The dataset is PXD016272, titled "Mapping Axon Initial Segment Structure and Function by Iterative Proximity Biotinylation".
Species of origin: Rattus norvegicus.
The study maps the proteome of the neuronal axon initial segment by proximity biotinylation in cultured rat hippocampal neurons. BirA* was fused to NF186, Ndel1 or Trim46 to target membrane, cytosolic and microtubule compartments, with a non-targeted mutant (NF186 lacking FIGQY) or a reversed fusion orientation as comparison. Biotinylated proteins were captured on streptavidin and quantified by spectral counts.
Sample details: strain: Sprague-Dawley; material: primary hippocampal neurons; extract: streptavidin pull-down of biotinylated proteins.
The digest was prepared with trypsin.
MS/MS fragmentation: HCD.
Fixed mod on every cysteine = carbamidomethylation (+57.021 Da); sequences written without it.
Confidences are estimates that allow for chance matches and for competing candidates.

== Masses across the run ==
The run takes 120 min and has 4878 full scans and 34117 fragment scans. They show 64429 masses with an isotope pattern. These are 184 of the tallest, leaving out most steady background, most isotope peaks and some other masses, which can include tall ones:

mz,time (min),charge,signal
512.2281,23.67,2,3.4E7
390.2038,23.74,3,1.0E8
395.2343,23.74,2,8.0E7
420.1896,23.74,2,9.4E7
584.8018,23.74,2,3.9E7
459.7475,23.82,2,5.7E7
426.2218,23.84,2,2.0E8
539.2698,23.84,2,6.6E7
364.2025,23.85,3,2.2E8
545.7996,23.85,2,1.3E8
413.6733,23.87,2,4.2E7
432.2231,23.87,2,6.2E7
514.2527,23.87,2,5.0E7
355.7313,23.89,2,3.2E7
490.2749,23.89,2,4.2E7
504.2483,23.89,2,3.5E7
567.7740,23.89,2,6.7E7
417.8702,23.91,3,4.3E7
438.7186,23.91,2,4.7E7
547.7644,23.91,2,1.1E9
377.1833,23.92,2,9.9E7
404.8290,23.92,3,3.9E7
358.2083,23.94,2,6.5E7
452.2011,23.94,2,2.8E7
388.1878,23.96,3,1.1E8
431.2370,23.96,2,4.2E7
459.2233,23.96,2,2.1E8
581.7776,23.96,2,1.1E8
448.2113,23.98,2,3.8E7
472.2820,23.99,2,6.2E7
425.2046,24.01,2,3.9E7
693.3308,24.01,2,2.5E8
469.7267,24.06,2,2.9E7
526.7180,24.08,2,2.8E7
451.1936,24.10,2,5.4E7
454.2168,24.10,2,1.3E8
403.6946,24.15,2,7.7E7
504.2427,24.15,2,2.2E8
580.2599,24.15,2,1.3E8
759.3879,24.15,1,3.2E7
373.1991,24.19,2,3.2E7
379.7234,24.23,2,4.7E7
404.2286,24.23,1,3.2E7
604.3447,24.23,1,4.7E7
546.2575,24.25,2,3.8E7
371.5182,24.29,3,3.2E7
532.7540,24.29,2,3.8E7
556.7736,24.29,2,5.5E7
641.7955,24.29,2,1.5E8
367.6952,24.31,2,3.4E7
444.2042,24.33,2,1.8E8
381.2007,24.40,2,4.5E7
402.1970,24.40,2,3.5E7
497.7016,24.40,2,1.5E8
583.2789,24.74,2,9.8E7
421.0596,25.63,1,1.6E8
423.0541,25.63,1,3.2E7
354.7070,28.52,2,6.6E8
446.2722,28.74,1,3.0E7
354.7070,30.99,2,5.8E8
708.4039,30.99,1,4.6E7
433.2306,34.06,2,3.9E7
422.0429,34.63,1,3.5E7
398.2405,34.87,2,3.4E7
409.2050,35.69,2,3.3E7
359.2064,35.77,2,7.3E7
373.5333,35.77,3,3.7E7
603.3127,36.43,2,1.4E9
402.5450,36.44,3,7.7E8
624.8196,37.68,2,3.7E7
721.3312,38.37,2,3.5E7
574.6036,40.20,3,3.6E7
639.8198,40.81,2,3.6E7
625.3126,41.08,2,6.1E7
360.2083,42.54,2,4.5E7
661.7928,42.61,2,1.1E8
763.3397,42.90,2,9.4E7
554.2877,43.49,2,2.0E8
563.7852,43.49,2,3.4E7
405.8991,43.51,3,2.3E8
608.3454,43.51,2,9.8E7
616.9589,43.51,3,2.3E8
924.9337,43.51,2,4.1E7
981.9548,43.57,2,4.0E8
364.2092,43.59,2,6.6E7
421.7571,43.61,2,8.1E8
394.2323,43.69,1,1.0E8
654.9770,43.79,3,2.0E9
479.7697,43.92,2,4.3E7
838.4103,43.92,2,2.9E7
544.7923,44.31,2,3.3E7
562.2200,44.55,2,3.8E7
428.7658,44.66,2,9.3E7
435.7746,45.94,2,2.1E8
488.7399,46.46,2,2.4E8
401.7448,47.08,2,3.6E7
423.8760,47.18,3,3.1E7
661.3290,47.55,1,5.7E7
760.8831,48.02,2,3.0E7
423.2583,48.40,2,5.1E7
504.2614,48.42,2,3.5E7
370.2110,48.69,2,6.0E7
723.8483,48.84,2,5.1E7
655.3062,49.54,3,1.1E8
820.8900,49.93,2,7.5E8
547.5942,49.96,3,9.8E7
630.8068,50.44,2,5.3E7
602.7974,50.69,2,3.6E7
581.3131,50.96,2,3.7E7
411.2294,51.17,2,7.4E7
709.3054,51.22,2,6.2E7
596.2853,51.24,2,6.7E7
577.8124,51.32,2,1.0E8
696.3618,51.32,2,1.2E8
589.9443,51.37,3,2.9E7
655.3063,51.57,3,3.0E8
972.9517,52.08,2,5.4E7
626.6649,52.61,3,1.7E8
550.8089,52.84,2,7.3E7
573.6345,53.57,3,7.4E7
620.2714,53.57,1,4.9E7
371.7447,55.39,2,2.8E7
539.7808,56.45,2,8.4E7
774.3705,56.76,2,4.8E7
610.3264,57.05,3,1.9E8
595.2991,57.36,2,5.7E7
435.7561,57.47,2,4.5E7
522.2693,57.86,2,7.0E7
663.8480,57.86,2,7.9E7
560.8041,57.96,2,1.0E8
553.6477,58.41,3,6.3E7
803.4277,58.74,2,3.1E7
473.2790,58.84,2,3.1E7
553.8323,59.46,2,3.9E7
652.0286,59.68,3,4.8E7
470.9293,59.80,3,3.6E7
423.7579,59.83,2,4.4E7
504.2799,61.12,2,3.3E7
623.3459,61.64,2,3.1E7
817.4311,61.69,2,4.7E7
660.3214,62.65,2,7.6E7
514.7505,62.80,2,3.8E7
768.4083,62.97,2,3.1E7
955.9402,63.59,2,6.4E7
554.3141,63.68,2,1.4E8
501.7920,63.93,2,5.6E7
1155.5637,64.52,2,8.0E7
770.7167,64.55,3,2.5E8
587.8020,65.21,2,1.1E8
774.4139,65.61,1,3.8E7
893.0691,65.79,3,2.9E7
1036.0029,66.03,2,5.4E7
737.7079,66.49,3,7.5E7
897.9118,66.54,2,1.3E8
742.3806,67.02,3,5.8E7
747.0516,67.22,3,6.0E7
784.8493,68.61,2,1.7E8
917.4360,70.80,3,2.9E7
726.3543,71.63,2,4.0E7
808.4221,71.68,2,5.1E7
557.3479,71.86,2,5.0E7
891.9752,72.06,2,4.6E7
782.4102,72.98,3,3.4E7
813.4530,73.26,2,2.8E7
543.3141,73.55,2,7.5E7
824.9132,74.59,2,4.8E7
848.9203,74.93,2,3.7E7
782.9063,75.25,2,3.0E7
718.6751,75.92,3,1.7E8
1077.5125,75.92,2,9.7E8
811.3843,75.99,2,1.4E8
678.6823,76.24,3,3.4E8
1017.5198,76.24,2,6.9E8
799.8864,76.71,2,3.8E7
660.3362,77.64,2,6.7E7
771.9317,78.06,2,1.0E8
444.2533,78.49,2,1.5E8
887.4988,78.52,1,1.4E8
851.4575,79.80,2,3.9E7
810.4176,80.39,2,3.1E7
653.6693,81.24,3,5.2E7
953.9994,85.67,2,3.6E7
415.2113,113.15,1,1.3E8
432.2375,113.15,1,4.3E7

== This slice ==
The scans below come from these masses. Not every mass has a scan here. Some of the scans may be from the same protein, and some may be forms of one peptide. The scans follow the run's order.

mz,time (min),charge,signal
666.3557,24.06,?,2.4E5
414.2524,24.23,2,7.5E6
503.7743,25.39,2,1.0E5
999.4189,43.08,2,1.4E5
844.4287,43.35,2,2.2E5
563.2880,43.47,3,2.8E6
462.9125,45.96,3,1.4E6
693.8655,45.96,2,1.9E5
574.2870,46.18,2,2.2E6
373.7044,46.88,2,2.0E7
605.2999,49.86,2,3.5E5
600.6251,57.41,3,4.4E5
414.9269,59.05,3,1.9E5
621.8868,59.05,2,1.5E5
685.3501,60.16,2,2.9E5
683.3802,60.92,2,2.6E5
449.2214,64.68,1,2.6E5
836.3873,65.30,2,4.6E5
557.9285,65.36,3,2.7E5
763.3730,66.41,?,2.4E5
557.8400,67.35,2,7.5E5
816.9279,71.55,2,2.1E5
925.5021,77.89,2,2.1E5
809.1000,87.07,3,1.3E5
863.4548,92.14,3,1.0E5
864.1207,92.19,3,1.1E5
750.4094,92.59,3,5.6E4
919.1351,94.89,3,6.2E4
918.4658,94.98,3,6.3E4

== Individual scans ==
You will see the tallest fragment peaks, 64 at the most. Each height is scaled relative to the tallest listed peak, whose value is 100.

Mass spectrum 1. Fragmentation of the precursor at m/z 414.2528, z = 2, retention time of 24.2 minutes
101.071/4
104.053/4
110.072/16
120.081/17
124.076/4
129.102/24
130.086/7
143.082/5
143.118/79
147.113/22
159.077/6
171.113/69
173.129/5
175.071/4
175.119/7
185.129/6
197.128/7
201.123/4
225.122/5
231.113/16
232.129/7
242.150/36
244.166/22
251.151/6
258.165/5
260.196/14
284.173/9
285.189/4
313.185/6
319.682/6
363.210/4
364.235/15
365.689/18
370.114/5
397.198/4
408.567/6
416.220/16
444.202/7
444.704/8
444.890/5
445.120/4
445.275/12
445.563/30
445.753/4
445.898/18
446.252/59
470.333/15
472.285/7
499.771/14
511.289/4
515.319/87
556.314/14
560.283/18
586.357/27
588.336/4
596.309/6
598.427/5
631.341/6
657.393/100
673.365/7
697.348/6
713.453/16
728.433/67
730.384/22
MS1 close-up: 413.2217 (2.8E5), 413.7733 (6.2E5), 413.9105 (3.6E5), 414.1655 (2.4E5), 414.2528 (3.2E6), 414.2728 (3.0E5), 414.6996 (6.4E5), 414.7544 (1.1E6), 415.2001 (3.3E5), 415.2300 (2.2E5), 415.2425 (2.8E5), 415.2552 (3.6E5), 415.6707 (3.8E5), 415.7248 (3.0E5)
Proposed sequence: VAAAPGTLK
Probability: 99%
Runners-up: none close
Fragment annotation: [(147.11, "y1"), (260.20, "y2"), (515.32, "y5"), (258.17, "y5 2+"), (586.36, "y6"), (657.39, "y7"), (728.43, "y8"), (171.11, "b2"), (242.15, "b3"), (313.19, "b4"), (129.10, "y1-H2O"), (130.09, "y1-NH3"), (201.12, "y4-NH3 2+"), (143.12, "a2"), (143.08, "int. AA"), (159.08, "int. GT")]

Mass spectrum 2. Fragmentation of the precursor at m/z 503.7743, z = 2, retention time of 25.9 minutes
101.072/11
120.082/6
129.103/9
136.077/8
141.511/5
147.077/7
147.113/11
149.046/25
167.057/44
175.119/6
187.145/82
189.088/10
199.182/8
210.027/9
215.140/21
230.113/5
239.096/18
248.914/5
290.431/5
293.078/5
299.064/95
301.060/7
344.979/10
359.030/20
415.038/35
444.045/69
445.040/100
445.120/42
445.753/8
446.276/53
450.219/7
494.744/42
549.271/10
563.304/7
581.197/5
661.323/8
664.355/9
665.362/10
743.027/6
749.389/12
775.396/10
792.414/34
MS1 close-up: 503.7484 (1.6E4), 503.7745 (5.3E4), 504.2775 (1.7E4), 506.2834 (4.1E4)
Proposed sequence: TLQTLSSEK
Probability: 99%
Runners-up: none close
Fragment annotation: [(147.11, "y1"), (450.22, "y4"), (563.30, "y5"), (664.36, "y6"), (792.41, "y7"), (215.14, "b2"), (129.10, "y1-H2O"), (775.40, "y7-NH3"), (187.15, "a2"), (101.07, "Q immonium")]

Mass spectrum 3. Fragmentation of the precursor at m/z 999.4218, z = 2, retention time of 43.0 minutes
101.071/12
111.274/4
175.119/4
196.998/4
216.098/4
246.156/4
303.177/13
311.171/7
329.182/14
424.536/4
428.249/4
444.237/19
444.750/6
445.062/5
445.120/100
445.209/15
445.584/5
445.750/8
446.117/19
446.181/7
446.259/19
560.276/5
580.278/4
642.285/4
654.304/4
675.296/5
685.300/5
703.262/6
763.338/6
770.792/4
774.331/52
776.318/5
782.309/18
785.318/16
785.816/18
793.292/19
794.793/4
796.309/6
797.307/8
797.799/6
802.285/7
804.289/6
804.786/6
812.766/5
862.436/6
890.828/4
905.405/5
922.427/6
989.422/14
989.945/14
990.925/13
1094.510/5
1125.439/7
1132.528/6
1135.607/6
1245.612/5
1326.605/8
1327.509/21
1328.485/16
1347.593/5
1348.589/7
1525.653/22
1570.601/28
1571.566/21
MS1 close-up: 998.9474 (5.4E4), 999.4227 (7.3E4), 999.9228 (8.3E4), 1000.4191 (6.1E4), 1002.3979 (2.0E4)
Proposed sequence: LSQVNESDADDEDNYGAR
Probability: 90%
Runners-up: none close
Fragment annotation: [(175.12, "y1"), (246.16, "y2"), (303.18, "y3"), (580.28, "y5"), (1125.44, "y10"), (1327.51, "y12"), (1570.60, "y14"), (329.18, "b3"), (428.25, "b4"), (311.17, "b3-H2O"), (654.30, "b6-NH3"), (101.07, "Q immonium")]

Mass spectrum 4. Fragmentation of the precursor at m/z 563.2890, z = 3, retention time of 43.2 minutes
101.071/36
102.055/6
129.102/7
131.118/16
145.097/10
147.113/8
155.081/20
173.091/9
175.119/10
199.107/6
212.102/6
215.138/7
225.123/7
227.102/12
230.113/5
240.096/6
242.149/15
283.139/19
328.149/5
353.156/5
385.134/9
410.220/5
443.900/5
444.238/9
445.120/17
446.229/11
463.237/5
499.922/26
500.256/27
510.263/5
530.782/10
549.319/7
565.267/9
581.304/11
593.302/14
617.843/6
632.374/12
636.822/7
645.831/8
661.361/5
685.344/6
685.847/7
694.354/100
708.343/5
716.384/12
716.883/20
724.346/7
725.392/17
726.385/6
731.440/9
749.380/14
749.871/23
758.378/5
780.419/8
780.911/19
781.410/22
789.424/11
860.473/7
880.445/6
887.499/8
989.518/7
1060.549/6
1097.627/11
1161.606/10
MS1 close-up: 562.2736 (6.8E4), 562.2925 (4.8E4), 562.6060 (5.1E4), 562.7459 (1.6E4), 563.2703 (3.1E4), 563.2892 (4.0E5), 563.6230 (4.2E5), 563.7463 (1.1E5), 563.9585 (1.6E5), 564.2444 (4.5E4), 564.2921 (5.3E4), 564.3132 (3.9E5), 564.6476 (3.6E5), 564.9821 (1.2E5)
Proposed sequence: ATQPETAEEVTDLKR
Probability: 99%
Runners-up: none close
Fragment annotation: [(175.12, "y1"), (632.37, "y5"), (731.44, "y6"), (860.47, "y7"), (989.52, "y8"), (1060.55, "y9"), (530.78, "y9 2+"), (1161.61, "y10"), (581.30, "y10 2+"), (645.83, "y11 2+"), (694.35, "y12 2+"), (463.24, "y12 3+"), (758.38, "y13 2+"), (173.09, "b2"), (636.82, "y11-H2O 2+"), (685.34, "y12-H2O 2+"), (685.85, "y12-NH3 2+"), (749.38, "y13-H2O 2+"), (749.87, "y13-NH3 2+"), (155.08, "b2-H2O"), (283.14, "b3-H2O"), (145.10, "a2"), (199.11, "int. PE-CO"), (212.10, "int. TQ-H2O"), (227.10, "int. PE"), (230.11, "int. TQ"), (328.15, "int. PET"), (101.07, "Q immonium"), (102.06, "E immonium")]

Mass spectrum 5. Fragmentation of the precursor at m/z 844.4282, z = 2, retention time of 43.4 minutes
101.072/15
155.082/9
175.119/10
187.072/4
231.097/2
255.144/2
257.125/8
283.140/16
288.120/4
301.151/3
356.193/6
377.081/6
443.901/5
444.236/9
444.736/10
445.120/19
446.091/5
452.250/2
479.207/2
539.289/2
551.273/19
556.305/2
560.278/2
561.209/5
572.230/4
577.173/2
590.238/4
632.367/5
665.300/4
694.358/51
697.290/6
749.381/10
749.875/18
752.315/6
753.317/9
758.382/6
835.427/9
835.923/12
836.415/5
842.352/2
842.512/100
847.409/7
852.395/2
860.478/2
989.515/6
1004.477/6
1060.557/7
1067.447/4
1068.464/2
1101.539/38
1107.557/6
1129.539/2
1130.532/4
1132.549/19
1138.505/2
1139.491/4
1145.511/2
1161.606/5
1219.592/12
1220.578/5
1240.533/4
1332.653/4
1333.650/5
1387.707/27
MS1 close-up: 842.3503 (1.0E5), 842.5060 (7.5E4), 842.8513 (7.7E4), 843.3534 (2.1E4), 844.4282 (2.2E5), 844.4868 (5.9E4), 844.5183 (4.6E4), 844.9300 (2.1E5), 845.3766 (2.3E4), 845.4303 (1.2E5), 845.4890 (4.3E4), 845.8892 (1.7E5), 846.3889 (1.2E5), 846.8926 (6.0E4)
The same neutral mass as scan 4, in a different charge state and at about the same time. Shared peaks include scan 4's y1, y5, y7, y8, y9, y10, y12 2+ and y13 2+.
Proposed sequence: ATQPETAEEVTDLKR
Probability: 99%
Runners-up: none close
Fragment annotation: [(175.12, "y1"), (632.37, "y5"), (860.48, "y7"), (989.52, "y8"), (1060.56, "y9"), (1161.61, "y10"), (1387.71, "y12"), (694.36, "y12 2+"), (758.38, "y13 2+"), (301.15, "b3"), (749.38, "y13-H2O 2+"), (749.88, "y13-NH3 2+"), (155.08, "b2-H2O"), (283.14, "b3-H2O"), (835.43, "precursor-H2O 2+"), (835.92, "precursor-NH3 2+"), (101.07, "Q immonium")]

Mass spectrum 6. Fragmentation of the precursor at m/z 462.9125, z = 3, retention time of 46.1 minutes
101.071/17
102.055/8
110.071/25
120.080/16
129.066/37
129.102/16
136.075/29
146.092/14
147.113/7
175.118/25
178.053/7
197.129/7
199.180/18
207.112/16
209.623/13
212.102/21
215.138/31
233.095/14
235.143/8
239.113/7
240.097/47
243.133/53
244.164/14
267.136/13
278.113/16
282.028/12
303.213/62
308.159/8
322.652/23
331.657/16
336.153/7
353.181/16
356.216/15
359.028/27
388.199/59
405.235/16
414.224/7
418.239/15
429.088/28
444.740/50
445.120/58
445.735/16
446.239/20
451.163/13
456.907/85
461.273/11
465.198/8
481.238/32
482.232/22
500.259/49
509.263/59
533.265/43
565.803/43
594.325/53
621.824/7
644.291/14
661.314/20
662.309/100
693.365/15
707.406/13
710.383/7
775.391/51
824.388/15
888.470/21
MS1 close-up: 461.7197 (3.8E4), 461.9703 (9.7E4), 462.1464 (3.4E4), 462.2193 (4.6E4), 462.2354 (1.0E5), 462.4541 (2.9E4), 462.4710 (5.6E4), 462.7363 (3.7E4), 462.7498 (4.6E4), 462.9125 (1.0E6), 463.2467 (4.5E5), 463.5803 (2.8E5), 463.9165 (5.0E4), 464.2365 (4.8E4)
Proposed sequence: QQLELLEDDKR
Probability: 99%
Runners-up: none close
Fragment annotation: [(175.12, "y1"), (303.21, "y2"), (418.24, "y3"), (209.62, "y3 2+"), (533.27, "y4"), (267.14, "y4 2+"), (662.31, "y5"), (331.66, "y5 2+"), (775.39, "y6"), (388.20, "y6 2+"), (888.47, "y7"), (444.74, "y7 2+"), (509.26, "y8 2+"), (565.80, "y9 2+"), (644.29, "y5-H2O"), (322.65, "y5-H2O 2+"), (500.26, "y8-H2O 2+"), (239.11, "b2-H2O"), (240.10, "b2-NH3"), (353.18, "b3-NH3"), (481.24, "b4-H2O"), (594.33, "b5-H2O"), (707.41, "b6-H2O"), (101.07, "a1"), (456.91, "precursor-H2O 3+"), (215.14, "int. LE-CO"), (243.13, "int. LE"), (356.22, "int. LEL"), (102.06, "E immonium")]

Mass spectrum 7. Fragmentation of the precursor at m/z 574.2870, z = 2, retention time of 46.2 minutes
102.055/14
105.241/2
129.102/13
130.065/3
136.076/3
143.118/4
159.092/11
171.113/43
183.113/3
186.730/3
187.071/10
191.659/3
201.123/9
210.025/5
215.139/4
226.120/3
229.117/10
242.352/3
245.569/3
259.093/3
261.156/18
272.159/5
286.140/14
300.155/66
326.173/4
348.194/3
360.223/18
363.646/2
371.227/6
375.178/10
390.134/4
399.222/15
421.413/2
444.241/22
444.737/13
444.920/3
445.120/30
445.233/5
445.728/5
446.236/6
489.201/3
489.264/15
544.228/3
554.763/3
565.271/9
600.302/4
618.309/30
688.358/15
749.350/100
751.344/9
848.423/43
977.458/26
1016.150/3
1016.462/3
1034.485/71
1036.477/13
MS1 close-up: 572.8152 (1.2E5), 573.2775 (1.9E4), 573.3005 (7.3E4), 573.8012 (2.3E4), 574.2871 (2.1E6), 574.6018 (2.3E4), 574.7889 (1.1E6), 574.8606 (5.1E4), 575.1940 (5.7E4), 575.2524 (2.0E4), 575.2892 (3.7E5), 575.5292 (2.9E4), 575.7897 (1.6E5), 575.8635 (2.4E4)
Proposed sequence: LGEVMEEVNK
Probability: 99%
Runners-up: none close
Fragment annotation: [(261.16, "y2"), (360.22, "y3"), (489.26, "y4"), (618.31, "y5"), (749.35, "y6"), (375.18, "y6 2+"), (848.42, "y7"), (977.46, "y8"), (1034.49, "y9"), (171.11, "b2"), (300.16, "b3"), (399.22, "b4"), (129.10, "y1-H2O"), (600.30, "y5-H2O"), (1016.46, "y9-H2O"), (143.12, "a2"), (272.16, "a3"), (371.23, "a4"), (187.07, "int. GE"), (201.12, "int. EV-CO"), (229.12, "int. EV"), (259.09, "int. EE"), (286.14, "int. GEV"), (390.13, "int. MEE"), (489.20, "int. EVME"), (102.06, "E immonium")]

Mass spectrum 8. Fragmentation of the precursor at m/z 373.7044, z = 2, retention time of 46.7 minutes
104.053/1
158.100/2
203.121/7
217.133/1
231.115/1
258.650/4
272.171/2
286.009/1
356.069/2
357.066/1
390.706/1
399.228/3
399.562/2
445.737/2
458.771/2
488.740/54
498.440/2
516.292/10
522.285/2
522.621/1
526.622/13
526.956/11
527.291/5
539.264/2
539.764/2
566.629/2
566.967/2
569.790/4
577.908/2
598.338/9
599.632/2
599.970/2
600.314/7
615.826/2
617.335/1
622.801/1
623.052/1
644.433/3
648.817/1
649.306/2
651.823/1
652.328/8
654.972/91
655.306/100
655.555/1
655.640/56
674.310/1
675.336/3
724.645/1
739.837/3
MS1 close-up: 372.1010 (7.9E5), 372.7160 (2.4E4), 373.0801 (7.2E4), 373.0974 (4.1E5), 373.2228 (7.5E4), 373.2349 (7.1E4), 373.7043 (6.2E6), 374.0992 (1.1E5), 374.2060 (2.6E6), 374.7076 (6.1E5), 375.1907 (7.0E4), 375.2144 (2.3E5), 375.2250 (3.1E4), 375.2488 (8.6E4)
Proposed sequence: no confident match

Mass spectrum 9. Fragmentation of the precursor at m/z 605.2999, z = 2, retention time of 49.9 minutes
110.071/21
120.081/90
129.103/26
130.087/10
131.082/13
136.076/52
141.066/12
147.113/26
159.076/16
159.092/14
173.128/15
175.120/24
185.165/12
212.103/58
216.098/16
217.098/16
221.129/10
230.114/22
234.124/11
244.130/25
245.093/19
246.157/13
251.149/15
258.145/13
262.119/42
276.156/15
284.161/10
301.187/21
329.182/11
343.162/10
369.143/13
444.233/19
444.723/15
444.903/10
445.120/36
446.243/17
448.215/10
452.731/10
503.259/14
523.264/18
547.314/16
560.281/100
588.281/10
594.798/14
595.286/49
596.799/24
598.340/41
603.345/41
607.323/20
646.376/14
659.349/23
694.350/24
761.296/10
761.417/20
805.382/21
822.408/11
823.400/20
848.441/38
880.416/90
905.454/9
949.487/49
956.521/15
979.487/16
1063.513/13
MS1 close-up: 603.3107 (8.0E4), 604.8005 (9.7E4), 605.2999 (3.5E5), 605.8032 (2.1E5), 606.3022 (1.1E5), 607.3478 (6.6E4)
Proposed sequence: GTAVGEVFASDR as its M+1 isotope
Probability: 99%
Runners-up: none close
Fragment annotation: [(175.12, "y1"), (448.22, "y4"), (595.29, "y5"), (694.35, "y6"), (823.40, "y7"), (880.42, "y8"), (979.49, "y9"), (159.08, "b2"), (230.11, "b3"), (329.18, "b4"), (805.38, "y7-H2O"), (141.07, "b2-H2O"), (212.10, "b3-H2O"), (131.08, "a2"), (301.19, "a4"), (120.08, "F immonium")]

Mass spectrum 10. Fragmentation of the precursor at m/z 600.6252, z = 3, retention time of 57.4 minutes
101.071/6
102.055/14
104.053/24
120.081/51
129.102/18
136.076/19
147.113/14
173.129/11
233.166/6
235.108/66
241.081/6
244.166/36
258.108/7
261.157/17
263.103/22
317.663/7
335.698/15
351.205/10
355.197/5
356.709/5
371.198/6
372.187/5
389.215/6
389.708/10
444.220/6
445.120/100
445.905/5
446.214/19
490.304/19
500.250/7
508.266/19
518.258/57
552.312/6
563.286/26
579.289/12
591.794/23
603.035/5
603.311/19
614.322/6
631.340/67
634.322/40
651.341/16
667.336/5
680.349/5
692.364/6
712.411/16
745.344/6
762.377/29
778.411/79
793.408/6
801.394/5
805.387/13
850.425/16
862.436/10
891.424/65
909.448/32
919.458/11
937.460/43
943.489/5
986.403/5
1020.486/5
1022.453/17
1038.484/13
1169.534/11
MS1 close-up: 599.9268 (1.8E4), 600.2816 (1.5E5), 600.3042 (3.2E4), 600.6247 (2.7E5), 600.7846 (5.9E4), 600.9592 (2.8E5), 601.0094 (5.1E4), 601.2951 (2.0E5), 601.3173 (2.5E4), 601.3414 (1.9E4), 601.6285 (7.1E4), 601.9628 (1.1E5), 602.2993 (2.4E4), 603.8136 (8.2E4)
Proposed sequence: KAESFAQEMFIEQNK
Probability: 99%
Runners-up: none close
Fragment annotation: [(147.11, "y1"), (261.16, "y2"), (389.22, "y3"), (518.26, "y4"), (631.34, "y5"), (778.41, "y6"), (389.71, "y6 2+"), (909.45, "y7"), (1038.48, "y8"), (563.29, "b5"), (634.32, "b6"), (317.66, "b6 2+"), (762.38, "b7"), (891.42, "b8"), (446.21, "b8 2+"), (1022.45, "b9"), (1169.53, "b10"), (129.10, "y1-H2O"), (372.19, "y3-NH3"), (500.25, "y4-H2O"), (614.32, "y5-NH3"), (1020.49, "y8-H2O"), (745.34, "b7-NH3"), (235.11, "int. SF"), (258.11, "int. QE"), (101.07, "Q immonium"), (102.06, "E immonium"), (104.05, "M immonium"), (120.08, "F immonium")]

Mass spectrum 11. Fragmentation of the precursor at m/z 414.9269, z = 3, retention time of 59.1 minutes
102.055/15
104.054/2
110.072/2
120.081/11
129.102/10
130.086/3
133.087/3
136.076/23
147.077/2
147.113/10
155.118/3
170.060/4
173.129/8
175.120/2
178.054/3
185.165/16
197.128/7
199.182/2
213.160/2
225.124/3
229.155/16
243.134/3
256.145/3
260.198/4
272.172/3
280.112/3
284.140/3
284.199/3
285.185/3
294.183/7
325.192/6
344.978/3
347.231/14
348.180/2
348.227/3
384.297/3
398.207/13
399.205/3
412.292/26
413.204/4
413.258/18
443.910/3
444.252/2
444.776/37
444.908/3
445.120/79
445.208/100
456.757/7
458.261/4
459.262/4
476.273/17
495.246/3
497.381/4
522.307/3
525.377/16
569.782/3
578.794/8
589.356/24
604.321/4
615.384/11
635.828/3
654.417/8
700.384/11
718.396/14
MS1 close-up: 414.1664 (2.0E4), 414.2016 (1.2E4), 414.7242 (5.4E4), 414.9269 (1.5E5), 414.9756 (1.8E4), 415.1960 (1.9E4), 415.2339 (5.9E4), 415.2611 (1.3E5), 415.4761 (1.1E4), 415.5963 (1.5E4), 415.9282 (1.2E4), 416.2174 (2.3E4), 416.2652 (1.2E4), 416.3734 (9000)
Proposed sequence: KVLAIELESLK
Probability: 99%
Runners-up: none close
Fragment annotation: [(147.11, "y1"), (260.20, "y2"), (347.23, "y3"), (476.27, "y4"), (589.36, "y5"), (718.40, "y6"), (412.29, "b4"), (525.38, "b5"), (654.42, "b6"), (129.10, "y1-H2O"), (130.09, "y1-NH3"), (458.26, "y4-H2O"), (700.38, "y6-H2O"), (384.30, "a4"), (497.38, "a5"), (284.20, "int. VLA"), (102.06, "E immonium")]

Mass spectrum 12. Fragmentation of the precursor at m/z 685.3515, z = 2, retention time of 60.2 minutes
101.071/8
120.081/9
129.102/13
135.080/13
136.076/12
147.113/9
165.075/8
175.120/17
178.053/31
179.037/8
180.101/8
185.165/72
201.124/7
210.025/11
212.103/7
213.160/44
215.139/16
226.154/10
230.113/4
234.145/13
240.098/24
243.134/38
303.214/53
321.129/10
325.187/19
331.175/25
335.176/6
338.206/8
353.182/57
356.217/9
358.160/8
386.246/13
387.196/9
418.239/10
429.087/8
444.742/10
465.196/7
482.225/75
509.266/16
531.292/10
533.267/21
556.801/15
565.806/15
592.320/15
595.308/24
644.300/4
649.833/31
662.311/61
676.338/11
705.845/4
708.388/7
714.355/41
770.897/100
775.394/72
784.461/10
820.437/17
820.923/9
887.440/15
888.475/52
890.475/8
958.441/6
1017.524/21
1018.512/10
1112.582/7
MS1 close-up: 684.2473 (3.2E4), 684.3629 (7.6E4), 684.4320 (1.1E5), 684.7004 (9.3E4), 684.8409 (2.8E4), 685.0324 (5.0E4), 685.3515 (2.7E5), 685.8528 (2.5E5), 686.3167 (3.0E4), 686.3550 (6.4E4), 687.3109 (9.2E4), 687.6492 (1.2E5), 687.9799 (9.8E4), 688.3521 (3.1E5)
Against scan 6, this peptide measures about 17.03 Da lighter. Recurring here: that scan's y3, y4, y5, y6, y7, y7 2+, y8 2+ and y9 2+.
Proposed sequence: [Gln->pyro-Glu]-QQLELLEDDKR
Probability: 99%
Runners-up: none close
Fragment annotation: [(175.12, "y1"), (303.21, "y2"), (418.24, "y3"), (533.27, "y4"), (662.31, "y5"), (775.39, "y6"), (888.48, "y7"), (444.74, "y7 2+"), (1017.52, "y8"), (509.27, "y8 2+"), (565.81, "y9 2+"), (240.10, "b2"), (353.18, "b3"), (482.23, "b4"), (595.31, "b5"), (708.39, "b6"), (644.30, "y5-H2O"), (1112.58, "y9-H2O"), (556.80, "y9-H2O 2+"), (335.18, "b3-H2O"), (465.20, "b4-NH3"), (212.10, "a2"), (325.19, "a3"), (676.34, "precursor-H2O 2+"), (215.14, "int. LE-CO"), (243.13, "int. LE"), (338.21, "int. LEL-H2O"), (356.22, "int. LEL"), (358.16, "int. LED"), (101.07, "Q immonium")]

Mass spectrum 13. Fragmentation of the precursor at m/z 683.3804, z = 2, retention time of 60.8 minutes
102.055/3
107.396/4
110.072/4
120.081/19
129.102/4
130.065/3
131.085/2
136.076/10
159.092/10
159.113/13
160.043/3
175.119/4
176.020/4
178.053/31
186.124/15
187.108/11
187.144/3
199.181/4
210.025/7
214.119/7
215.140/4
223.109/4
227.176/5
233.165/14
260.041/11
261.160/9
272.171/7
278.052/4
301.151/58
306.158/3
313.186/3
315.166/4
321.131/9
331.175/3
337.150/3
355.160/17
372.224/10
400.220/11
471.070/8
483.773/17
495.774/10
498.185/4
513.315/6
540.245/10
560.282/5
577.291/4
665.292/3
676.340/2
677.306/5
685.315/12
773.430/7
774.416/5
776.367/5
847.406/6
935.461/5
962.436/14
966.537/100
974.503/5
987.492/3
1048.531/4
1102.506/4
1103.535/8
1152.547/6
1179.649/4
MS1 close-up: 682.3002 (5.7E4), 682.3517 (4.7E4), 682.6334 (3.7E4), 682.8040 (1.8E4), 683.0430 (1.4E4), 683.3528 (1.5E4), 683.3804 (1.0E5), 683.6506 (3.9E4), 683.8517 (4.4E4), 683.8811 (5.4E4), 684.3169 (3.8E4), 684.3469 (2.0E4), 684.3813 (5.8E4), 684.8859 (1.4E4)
Proposed sequence: SVNVPENLGALPR
Probability: 98%
Runners-up: none close
Fragment annotation: [(175.12, "y1"), (272.17, "y2"), (513.32, "y5"), (966.54, "y9"), (483.77, "y9 2+"), (1179.65, "y11"), (187.11, "b2"), (301.15, "b3"), (400.22, "b4"), (159.11, "a2"), (372.22, "a4"), (313.19, "int. VNV"), (102.06, "E immonium")]

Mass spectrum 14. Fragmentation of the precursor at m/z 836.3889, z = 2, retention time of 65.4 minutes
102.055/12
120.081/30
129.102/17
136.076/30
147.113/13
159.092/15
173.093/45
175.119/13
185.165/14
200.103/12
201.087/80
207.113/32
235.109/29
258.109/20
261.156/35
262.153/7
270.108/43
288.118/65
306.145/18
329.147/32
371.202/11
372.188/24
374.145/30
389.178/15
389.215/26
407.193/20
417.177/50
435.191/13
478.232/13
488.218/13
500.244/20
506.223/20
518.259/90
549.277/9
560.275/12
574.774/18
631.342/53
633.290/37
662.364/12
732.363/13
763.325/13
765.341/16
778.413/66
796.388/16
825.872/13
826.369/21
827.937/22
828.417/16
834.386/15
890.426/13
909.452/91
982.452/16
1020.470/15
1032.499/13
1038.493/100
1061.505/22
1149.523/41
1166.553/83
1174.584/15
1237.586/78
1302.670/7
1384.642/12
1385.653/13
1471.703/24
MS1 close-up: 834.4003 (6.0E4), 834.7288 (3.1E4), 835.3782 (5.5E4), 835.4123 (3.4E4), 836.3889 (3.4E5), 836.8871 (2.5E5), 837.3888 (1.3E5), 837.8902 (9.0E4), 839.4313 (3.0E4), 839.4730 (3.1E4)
Compared with scan 10, this peptide measures about 128.09 Da lighter. Recurring here: scan 10's y1, y2, y3, y4, y5, y6, y7 and y8. Shifted by that mass: that scan's b5 to 435.19 (b4 here), b6 to 506.22 (b5 here), b8 to 763.33 (b7 here).
Proposed sequence: AESFAQEMFIEQNK
Probability: 99%
Runners-up: none close
Fragment annotation: [(147.11, "y1"), (261.16, "y2"), (389.22, "y3"), (518.26, "y4"), (631.34, "y5"), (778.41, "y6"), (909.45, "y7"), (1038.49, "y8"), (1166.55, "y9"), (1237.59, "y10"), (1384.64, "y11"), (1471.70, "y12"), (201.09, "b2"), (288.12, "b3"), (435.19, "b4"), (506.22, "b5"), (763.33, "b7"), (129.10, "y1-H2O"), (371.20, "y3-H2O"), (372.19, "y3-NH3"), (500.24, "y4-H2O"), (1149.52, "y9-NH3"), (574.77, "y9-H2O 2+"), (270.11, "b3-H2O"), (417.18, "b4-H2O"), (488.22, "b5-H2O"), (173.09, "a2"), (407.19, "a4"), (478.23, "a5"), (200.10, "int. AQ"), (207.11, "int. SF-CO"), (235.11, "int. SF"), (258.11, "int. QE"), (306.15, "int. SFA"), (329.15, "int. AQE"), (102.06, "E immonium"), (120.08, "F immonium"), (1385.65, "y11 isotope")]

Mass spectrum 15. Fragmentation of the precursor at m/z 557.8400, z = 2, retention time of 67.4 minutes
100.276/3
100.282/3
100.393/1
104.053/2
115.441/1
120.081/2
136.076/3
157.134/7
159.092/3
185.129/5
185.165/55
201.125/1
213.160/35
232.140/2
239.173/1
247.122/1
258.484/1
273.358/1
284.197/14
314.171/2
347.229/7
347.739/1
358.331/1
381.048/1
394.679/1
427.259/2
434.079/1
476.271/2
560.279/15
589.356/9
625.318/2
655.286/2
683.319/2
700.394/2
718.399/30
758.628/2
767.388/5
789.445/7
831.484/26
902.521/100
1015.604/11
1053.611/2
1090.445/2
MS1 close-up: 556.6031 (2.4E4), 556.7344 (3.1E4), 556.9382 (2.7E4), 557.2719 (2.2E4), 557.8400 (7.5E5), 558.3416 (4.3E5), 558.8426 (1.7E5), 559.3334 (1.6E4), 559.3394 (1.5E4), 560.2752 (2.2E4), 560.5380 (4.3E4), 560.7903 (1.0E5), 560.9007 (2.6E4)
Against scan 11, this peptide measures about 128.09 Da lighter. The peaks in common include that scan's y3, y4, y5 and y6. Moved by the same mass: that scan's b4 to 284.20 (b3 here).
Proposed sequence: VLAIELESLK
Probability: 99%
Runners-up: none close
Fragment annotation: [(347.23, "y3"), (476.27, "y4"), (589.36, "y5"), (718.40, "y6"), (831.48, "y7"), (902.52, "y8"), (1015.60, "y9"), (213.16, "b2"), (284.20, "b3"), (700.39, "y6-H2O"), (185.17, "a2"), (157.13, "int. LA-CO"), (185.13, "int. LA"), (201.13, "int. SL"), (314.17, "int. AIE"), (427.26, "int. LAIE")]

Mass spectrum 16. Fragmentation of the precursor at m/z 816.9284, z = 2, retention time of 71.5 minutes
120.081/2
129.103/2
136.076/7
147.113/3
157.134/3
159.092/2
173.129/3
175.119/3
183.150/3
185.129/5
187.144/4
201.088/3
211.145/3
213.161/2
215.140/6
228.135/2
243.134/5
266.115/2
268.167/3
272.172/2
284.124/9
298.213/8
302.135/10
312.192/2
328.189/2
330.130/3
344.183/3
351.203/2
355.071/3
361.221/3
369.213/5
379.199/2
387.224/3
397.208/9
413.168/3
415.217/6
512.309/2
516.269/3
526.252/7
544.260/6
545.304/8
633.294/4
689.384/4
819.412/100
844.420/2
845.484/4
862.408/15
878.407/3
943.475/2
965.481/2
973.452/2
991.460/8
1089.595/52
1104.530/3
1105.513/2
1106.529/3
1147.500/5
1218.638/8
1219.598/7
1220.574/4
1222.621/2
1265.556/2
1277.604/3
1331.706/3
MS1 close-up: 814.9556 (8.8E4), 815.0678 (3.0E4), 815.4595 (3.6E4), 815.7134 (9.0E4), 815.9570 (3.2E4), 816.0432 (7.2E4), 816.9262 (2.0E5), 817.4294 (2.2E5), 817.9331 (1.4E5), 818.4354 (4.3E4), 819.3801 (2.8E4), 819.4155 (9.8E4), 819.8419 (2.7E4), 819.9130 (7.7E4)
Proposed sequence: EATLEPFGVNSLEVK
Probability: 99%
Runners-up: none close
Fragment annotation: [(147.11, "y1"), (689.38, "y6"), (845.48, "y8"), (1089.60, "y10"), (545.30, "y10 2+"), (1218.64, "y11"), (1331.71, "y12"), (201.09, "b2"), (302.14, "b3"), (415.22, "b4"), (544.26, "b5"), (129.10, "y1-H2O"), (284.12, "b3-H2O"), (397.21, "b4-H2O"), (526.25, "b5-H2O"), (387.22, "a4"), (516.27, "a5"), (344.18, "int. TLE"), (120.08, "F immonium")]

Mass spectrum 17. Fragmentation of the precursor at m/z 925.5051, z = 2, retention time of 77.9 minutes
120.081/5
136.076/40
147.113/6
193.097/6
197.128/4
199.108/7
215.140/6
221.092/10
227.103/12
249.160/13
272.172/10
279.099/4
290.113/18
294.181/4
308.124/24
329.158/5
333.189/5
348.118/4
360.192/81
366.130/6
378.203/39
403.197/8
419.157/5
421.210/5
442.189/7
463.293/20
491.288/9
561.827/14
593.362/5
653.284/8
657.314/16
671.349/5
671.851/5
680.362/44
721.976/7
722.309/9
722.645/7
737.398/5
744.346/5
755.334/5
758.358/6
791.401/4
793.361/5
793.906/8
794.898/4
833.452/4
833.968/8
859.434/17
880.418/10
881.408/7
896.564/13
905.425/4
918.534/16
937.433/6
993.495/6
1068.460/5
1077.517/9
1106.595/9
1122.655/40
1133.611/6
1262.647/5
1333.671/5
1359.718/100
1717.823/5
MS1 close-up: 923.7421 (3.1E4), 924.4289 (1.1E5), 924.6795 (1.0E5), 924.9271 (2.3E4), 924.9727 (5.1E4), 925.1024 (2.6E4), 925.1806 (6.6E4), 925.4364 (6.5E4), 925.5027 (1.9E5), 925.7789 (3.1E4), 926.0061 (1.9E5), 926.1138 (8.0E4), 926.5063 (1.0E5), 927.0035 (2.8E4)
Proposed sequence: LTYIPENTPIDTVVFK
Probability: 99%
Runners-up: none close
Fragment annotation: [(147.11, "y1"), (294.18, "y2"), (593.36, "y5"), (918.53, "y8"), (1133.61, "y10"), (1262.65, "y11"), (1359.72, "y12"), (680.36, "y12 2+"), (215.14, "b2"), (378.20, "b3"), (491.29, "b4"), (671.35, "y12-H2O 2+"), (671.85, "y12-NH3 2+"), (197.13, "b2-H2O"), (360.19, "b3-H2O"), (463.29, "a4"), (199.11, "int. TP"), (227.10, "int. PE"), (120.08, "F immonium"), (136.08, "Y immonium")]

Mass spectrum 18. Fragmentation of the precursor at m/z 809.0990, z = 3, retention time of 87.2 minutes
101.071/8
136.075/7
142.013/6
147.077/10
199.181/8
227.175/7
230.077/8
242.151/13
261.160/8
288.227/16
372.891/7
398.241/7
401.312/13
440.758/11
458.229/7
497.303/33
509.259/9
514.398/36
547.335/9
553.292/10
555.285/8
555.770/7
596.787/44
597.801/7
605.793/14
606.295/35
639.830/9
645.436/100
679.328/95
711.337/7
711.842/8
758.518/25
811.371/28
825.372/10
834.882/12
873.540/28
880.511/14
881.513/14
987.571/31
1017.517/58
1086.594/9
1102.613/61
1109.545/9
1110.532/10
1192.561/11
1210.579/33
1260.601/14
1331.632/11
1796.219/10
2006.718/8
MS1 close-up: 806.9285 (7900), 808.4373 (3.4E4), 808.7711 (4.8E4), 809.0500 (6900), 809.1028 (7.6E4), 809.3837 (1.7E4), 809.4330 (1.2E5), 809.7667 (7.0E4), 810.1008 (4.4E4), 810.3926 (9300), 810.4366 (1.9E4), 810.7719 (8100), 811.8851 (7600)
Proposed sequence: IQESLPVIIVANEPLQPFQCK as its M+2 isotope
Probability: 85%
Runners-up: IQESLPVIIVAN[Deamidated]EPLQPFQCK as its M+1 isotope 5%
The 1 Da shift has two readings: isotope or deamidation.
Fragment annotation (first sequence): [(679.33, "y5"), (1017.52, "y8"), (509.26, "y8 2+"), (1260.60, "y10"), (1331.63, "y11"), (242.15, "b2"), (458.23, "b4"), (880.51, "b8"), (553.29, "b5-H2O"), (398.24, "int. IVAN"), (101.07, "Q immonium"), (881.51, "b8 isotope")]

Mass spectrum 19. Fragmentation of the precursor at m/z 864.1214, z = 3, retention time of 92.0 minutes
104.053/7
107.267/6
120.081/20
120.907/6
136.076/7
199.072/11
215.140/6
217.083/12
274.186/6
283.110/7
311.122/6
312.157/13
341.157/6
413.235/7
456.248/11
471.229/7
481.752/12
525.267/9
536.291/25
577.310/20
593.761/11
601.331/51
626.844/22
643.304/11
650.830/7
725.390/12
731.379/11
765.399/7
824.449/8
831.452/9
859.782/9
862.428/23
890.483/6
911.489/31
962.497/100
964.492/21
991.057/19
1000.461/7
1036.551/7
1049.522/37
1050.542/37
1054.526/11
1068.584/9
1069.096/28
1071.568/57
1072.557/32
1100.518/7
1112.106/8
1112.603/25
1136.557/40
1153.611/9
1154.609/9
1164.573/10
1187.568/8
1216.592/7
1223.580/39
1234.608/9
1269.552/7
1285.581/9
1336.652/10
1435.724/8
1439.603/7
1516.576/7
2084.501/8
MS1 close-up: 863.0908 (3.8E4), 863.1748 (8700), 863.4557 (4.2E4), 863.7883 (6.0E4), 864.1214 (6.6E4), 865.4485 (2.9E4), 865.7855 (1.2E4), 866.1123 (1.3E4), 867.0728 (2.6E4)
Proposed sequence: ESLPSDVVNLVVLSSSPTYPTEVR as its M+2 isotope
Probability: 90%
Runners-up: none close
Fragment annotation: [(274.19, "y2"), (601.33, "y5"), (962.50, "y8"), (481.75, "y8 2+"), (1049.52, "y9"), (525.27, "y9 2+"), (1136.56, "y10"), (1223.58, "y11"), (1336.65, "y12"), (1435.72, "y13"), (824.45, "y15 2+"), (217.08, "b2"), (1054.53, "b10"), (1153.61, "b11"), (1072.56, "y20-H2O 2+"), (199.07, "b2-H2O"), (312.16, "b3-H2O"), (1036.55, "b10-H2O"), (136.08, "Y immonium"), (1154.61, "b11 isotope")]

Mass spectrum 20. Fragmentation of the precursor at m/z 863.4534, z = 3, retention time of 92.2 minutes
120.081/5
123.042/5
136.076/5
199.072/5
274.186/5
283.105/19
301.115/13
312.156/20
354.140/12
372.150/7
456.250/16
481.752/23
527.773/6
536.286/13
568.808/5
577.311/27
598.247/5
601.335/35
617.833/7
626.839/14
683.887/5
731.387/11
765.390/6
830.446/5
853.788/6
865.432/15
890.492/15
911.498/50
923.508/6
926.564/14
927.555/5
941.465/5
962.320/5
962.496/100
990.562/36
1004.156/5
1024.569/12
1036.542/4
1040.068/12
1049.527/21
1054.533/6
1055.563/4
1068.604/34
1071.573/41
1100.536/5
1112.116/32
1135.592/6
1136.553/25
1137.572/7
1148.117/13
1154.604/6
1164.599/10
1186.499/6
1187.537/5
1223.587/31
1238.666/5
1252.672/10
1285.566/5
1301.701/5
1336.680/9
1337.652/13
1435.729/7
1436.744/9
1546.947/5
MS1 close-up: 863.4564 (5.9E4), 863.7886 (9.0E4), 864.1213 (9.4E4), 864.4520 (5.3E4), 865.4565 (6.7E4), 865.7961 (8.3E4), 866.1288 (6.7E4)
Proposed sequence: ESLPSDVVNLVVLSSSPTYPTEVR
Probability: 90%
Runners-up: none close
Fragment annotation: [(274.19, "y2"), (601.34, "y5"), (865.43, "y7"), (962.50, "y8"), (481.75, "y8 2+"), (1049.53, "y9"), (1136.55, "y10"), (1223.59, "y11"), (1336.68, "y12"), (1435.73, "y13"), (941.47, "b9"), (1054.53, "b10"), (1252.67, "b12"), (199.07, "b2-H2O"), (312.16, "b3-H2O"), (1036.54, "b10-H2O"), (1135.59, "b11-H2O"), (136.08, "Y immonium"), (1436.74, "y13 isotope")]

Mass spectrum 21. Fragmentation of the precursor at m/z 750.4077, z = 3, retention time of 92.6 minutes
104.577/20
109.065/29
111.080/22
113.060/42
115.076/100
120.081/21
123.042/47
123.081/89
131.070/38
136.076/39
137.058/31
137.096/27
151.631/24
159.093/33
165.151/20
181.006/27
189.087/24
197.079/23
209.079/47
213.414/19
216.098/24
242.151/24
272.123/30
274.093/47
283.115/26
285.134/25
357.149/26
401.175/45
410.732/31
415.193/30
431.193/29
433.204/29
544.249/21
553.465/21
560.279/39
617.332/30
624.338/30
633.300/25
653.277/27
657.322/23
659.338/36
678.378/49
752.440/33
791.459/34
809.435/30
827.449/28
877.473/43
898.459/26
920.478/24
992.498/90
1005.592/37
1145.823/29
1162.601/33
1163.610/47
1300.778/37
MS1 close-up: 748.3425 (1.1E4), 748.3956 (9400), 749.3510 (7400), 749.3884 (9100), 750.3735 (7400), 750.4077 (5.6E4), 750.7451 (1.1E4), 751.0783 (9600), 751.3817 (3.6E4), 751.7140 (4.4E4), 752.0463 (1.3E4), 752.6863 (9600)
Proposed sequence: STTELTVILQGLDGPVFTQTK as its M+1 isotope
Probability: 90%
Runners-up: none close
Fragment annotation: [(624.34, "y5"), (410.73, "y7 2+"), (877.47, "y8"), (992.50, "y9"), (1162.60, "y11"), (189.09, "b2"), (633.30, "b6"), (272.12, "b3-H2O"), (827.45, "b8-H2O"), (120.08, "F immonium"), (1163.61, "y11 isotope")]

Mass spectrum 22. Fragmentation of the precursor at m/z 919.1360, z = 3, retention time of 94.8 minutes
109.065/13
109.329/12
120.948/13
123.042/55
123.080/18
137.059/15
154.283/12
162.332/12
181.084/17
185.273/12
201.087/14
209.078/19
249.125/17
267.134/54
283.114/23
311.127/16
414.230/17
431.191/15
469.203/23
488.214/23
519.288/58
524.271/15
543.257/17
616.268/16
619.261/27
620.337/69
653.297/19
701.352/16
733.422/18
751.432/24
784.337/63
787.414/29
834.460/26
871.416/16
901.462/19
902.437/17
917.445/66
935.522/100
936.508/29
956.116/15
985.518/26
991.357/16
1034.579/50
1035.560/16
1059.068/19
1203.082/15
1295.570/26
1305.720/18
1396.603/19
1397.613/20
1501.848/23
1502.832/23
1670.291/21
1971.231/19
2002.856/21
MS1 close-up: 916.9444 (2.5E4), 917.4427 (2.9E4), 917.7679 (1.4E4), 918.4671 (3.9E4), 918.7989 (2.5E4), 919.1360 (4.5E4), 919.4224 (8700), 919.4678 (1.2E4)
Proposed sequence: EQTFMFPENQPVGTLVTTITGSSLR as its M+2 isotope
Probability: 90%
Runners-up: none close
Fragment annotation: [(519.29, "y5"), (620.34, "y6"), (733.42, "y7"), (834.46, "y8"), (935.52, "y9"), (1034.58, "y10"), (1305.72, "y13"), (1501.85, "y15"), (751.43, "y15 2+"), (985.52, "y19 2+"), (1059.07, "y20 2+"), (784.34, "b6"), (488.21, "b4-H2O"), (619.26, "b5-H2O"), (469.20, "int. PENQ")]

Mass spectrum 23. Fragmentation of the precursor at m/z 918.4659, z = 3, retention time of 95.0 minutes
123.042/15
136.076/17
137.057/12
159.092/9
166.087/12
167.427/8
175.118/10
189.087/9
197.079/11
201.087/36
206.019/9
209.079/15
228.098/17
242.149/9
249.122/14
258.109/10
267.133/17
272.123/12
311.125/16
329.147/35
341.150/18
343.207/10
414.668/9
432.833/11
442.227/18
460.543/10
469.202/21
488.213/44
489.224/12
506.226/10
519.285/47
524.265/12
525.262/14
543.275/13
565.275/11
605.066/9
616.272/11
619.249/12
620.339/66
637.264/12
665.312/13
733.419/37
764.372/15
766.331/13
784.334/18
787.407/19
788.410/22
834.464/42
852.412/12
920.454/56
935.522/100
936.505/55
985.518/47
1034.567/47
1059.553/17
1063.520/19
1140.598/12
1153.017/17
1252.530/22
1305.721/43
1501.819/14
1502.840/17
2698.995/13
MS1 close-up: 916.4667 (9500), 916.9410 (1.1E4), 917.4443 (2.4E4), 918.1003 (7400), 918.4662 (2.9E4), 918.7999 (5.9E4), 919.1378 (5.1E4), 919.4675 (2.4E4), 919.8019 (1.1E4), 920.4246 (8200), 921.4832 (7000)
Proposed sequence: EQTFMFPENQPVGTLVTTITGSSLR
Probability: 99%
Runners-up: none close
Fragment annotation: [(175.12, "y1"), (519.29, "y5"), (620.34, "y6"), (733.42, "y7"), (834.46, "y8"), (935.52, "y9"), (1034.57, "y10"), (1305.72, "y13"), (985.52, "y19 2+"), (258.11, "b2"), (506.23, "b4"), (637.26, "b5"), (784.33, "b6"), (1252.53, "b10"), (341.15, "b3-H2O"), (488.21, "b4-H2O"), (619.25, "b5-H2O"), (766.33, "b6-H2O"), (249.12, "int. TF"), (469.20, "int. PENQ")]

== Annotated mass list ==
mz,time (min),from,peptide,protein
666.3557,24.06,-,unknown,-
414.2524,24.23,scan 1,VAAAPGTLK,a variant or close relative of Rpl7
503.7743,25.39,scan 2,TLQTLSSEK,Dclk1
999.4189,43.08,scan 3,LSQVNESDADDEDNYGAR,Fat4
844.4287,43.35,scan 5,ATQPETAEEVTDLKR,Shtn1
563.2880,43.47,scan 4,ATQPETAEEVTDLKR,Shtn1
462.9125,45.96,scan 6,QQLELLEDDKR,Shtn1
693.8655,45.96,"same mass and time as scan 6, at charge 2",QQLELLEDDKR,Shtn1
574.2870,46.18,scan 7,LGEVMEEVNK,Shtn1
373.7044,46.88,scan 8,unknown,-
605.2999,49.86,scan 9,GTAVGEVFASDR as its M+1 isotope,Fat4
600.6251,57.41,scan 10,KAESFAQEMFIEQNK,Shtn1
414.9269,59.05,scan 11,KVLAIELESLK,Shtn1
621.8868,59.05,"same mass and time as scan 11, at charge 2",KVLAIELESLK,Shtn1
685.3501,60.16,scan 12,[Gln->pyro-Glu]-QQLELLEDDKR,Shtn1
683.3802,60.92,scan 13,SVNVPENLGALPR,Fat4
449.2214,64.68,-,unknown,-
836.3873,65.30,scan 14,AESFAQEMFIEQNK,Shtn1
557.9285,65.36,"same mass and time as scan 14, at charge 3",AESFAQEMFIEQNK,Shtn1
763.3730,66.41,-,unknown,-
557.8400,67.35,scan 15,VLAIELESLK,Shtn1
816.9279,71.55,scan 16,EATLEPFGVNSLEVK,Fat4
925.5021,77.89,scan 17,LTYIPENTPIDTVVFK,Fat4
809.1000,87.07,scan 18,IQESLPVIIVANEPLQPFQCK as its M+2 isotope,Fat4
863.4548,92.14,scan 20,ESLPSDVVNLVVLSSSPTYPTEVR,Fat4
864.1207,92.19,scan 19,ESLPSDVVNLVVLSSSPTYPTEVR as its M+2 isotope,Fat4
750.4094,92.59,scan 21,STTELTVILQGLDGPVFTQTK as its M+1 isotope,Fat4
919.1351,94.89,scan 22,EQTFMFPENQPVGTLVTTITGSSLR as its M+2 isotope,Fat4
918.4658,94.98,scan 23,EQTFMFPENQPVGTLVTTITGSSLR,Fat4

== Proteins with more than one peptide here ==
- Scans 3, 9, 13, 16, 17, 18, 19, 20, 21, 22 and 23: 9 peptides of FAT atypical cadherin 4 (Fat4, D3ZEH1). These scans cover residues 99-122, 1613-1633, 2057-2072, 2266-2278, 2574-2598, 3317-3328, 3832-3852, 4238-4252 and 4873-4890 of its 4982 residues.
- Scans 4, 5, 6, 7, 10, 11, 12, 14 and 15: 7 peptides of Shootin-1 (Shtn1, A0MZ67). These scans cover residues 159-169, 172-181, 230-244, 308-318 and 393-407 of its 633 residues.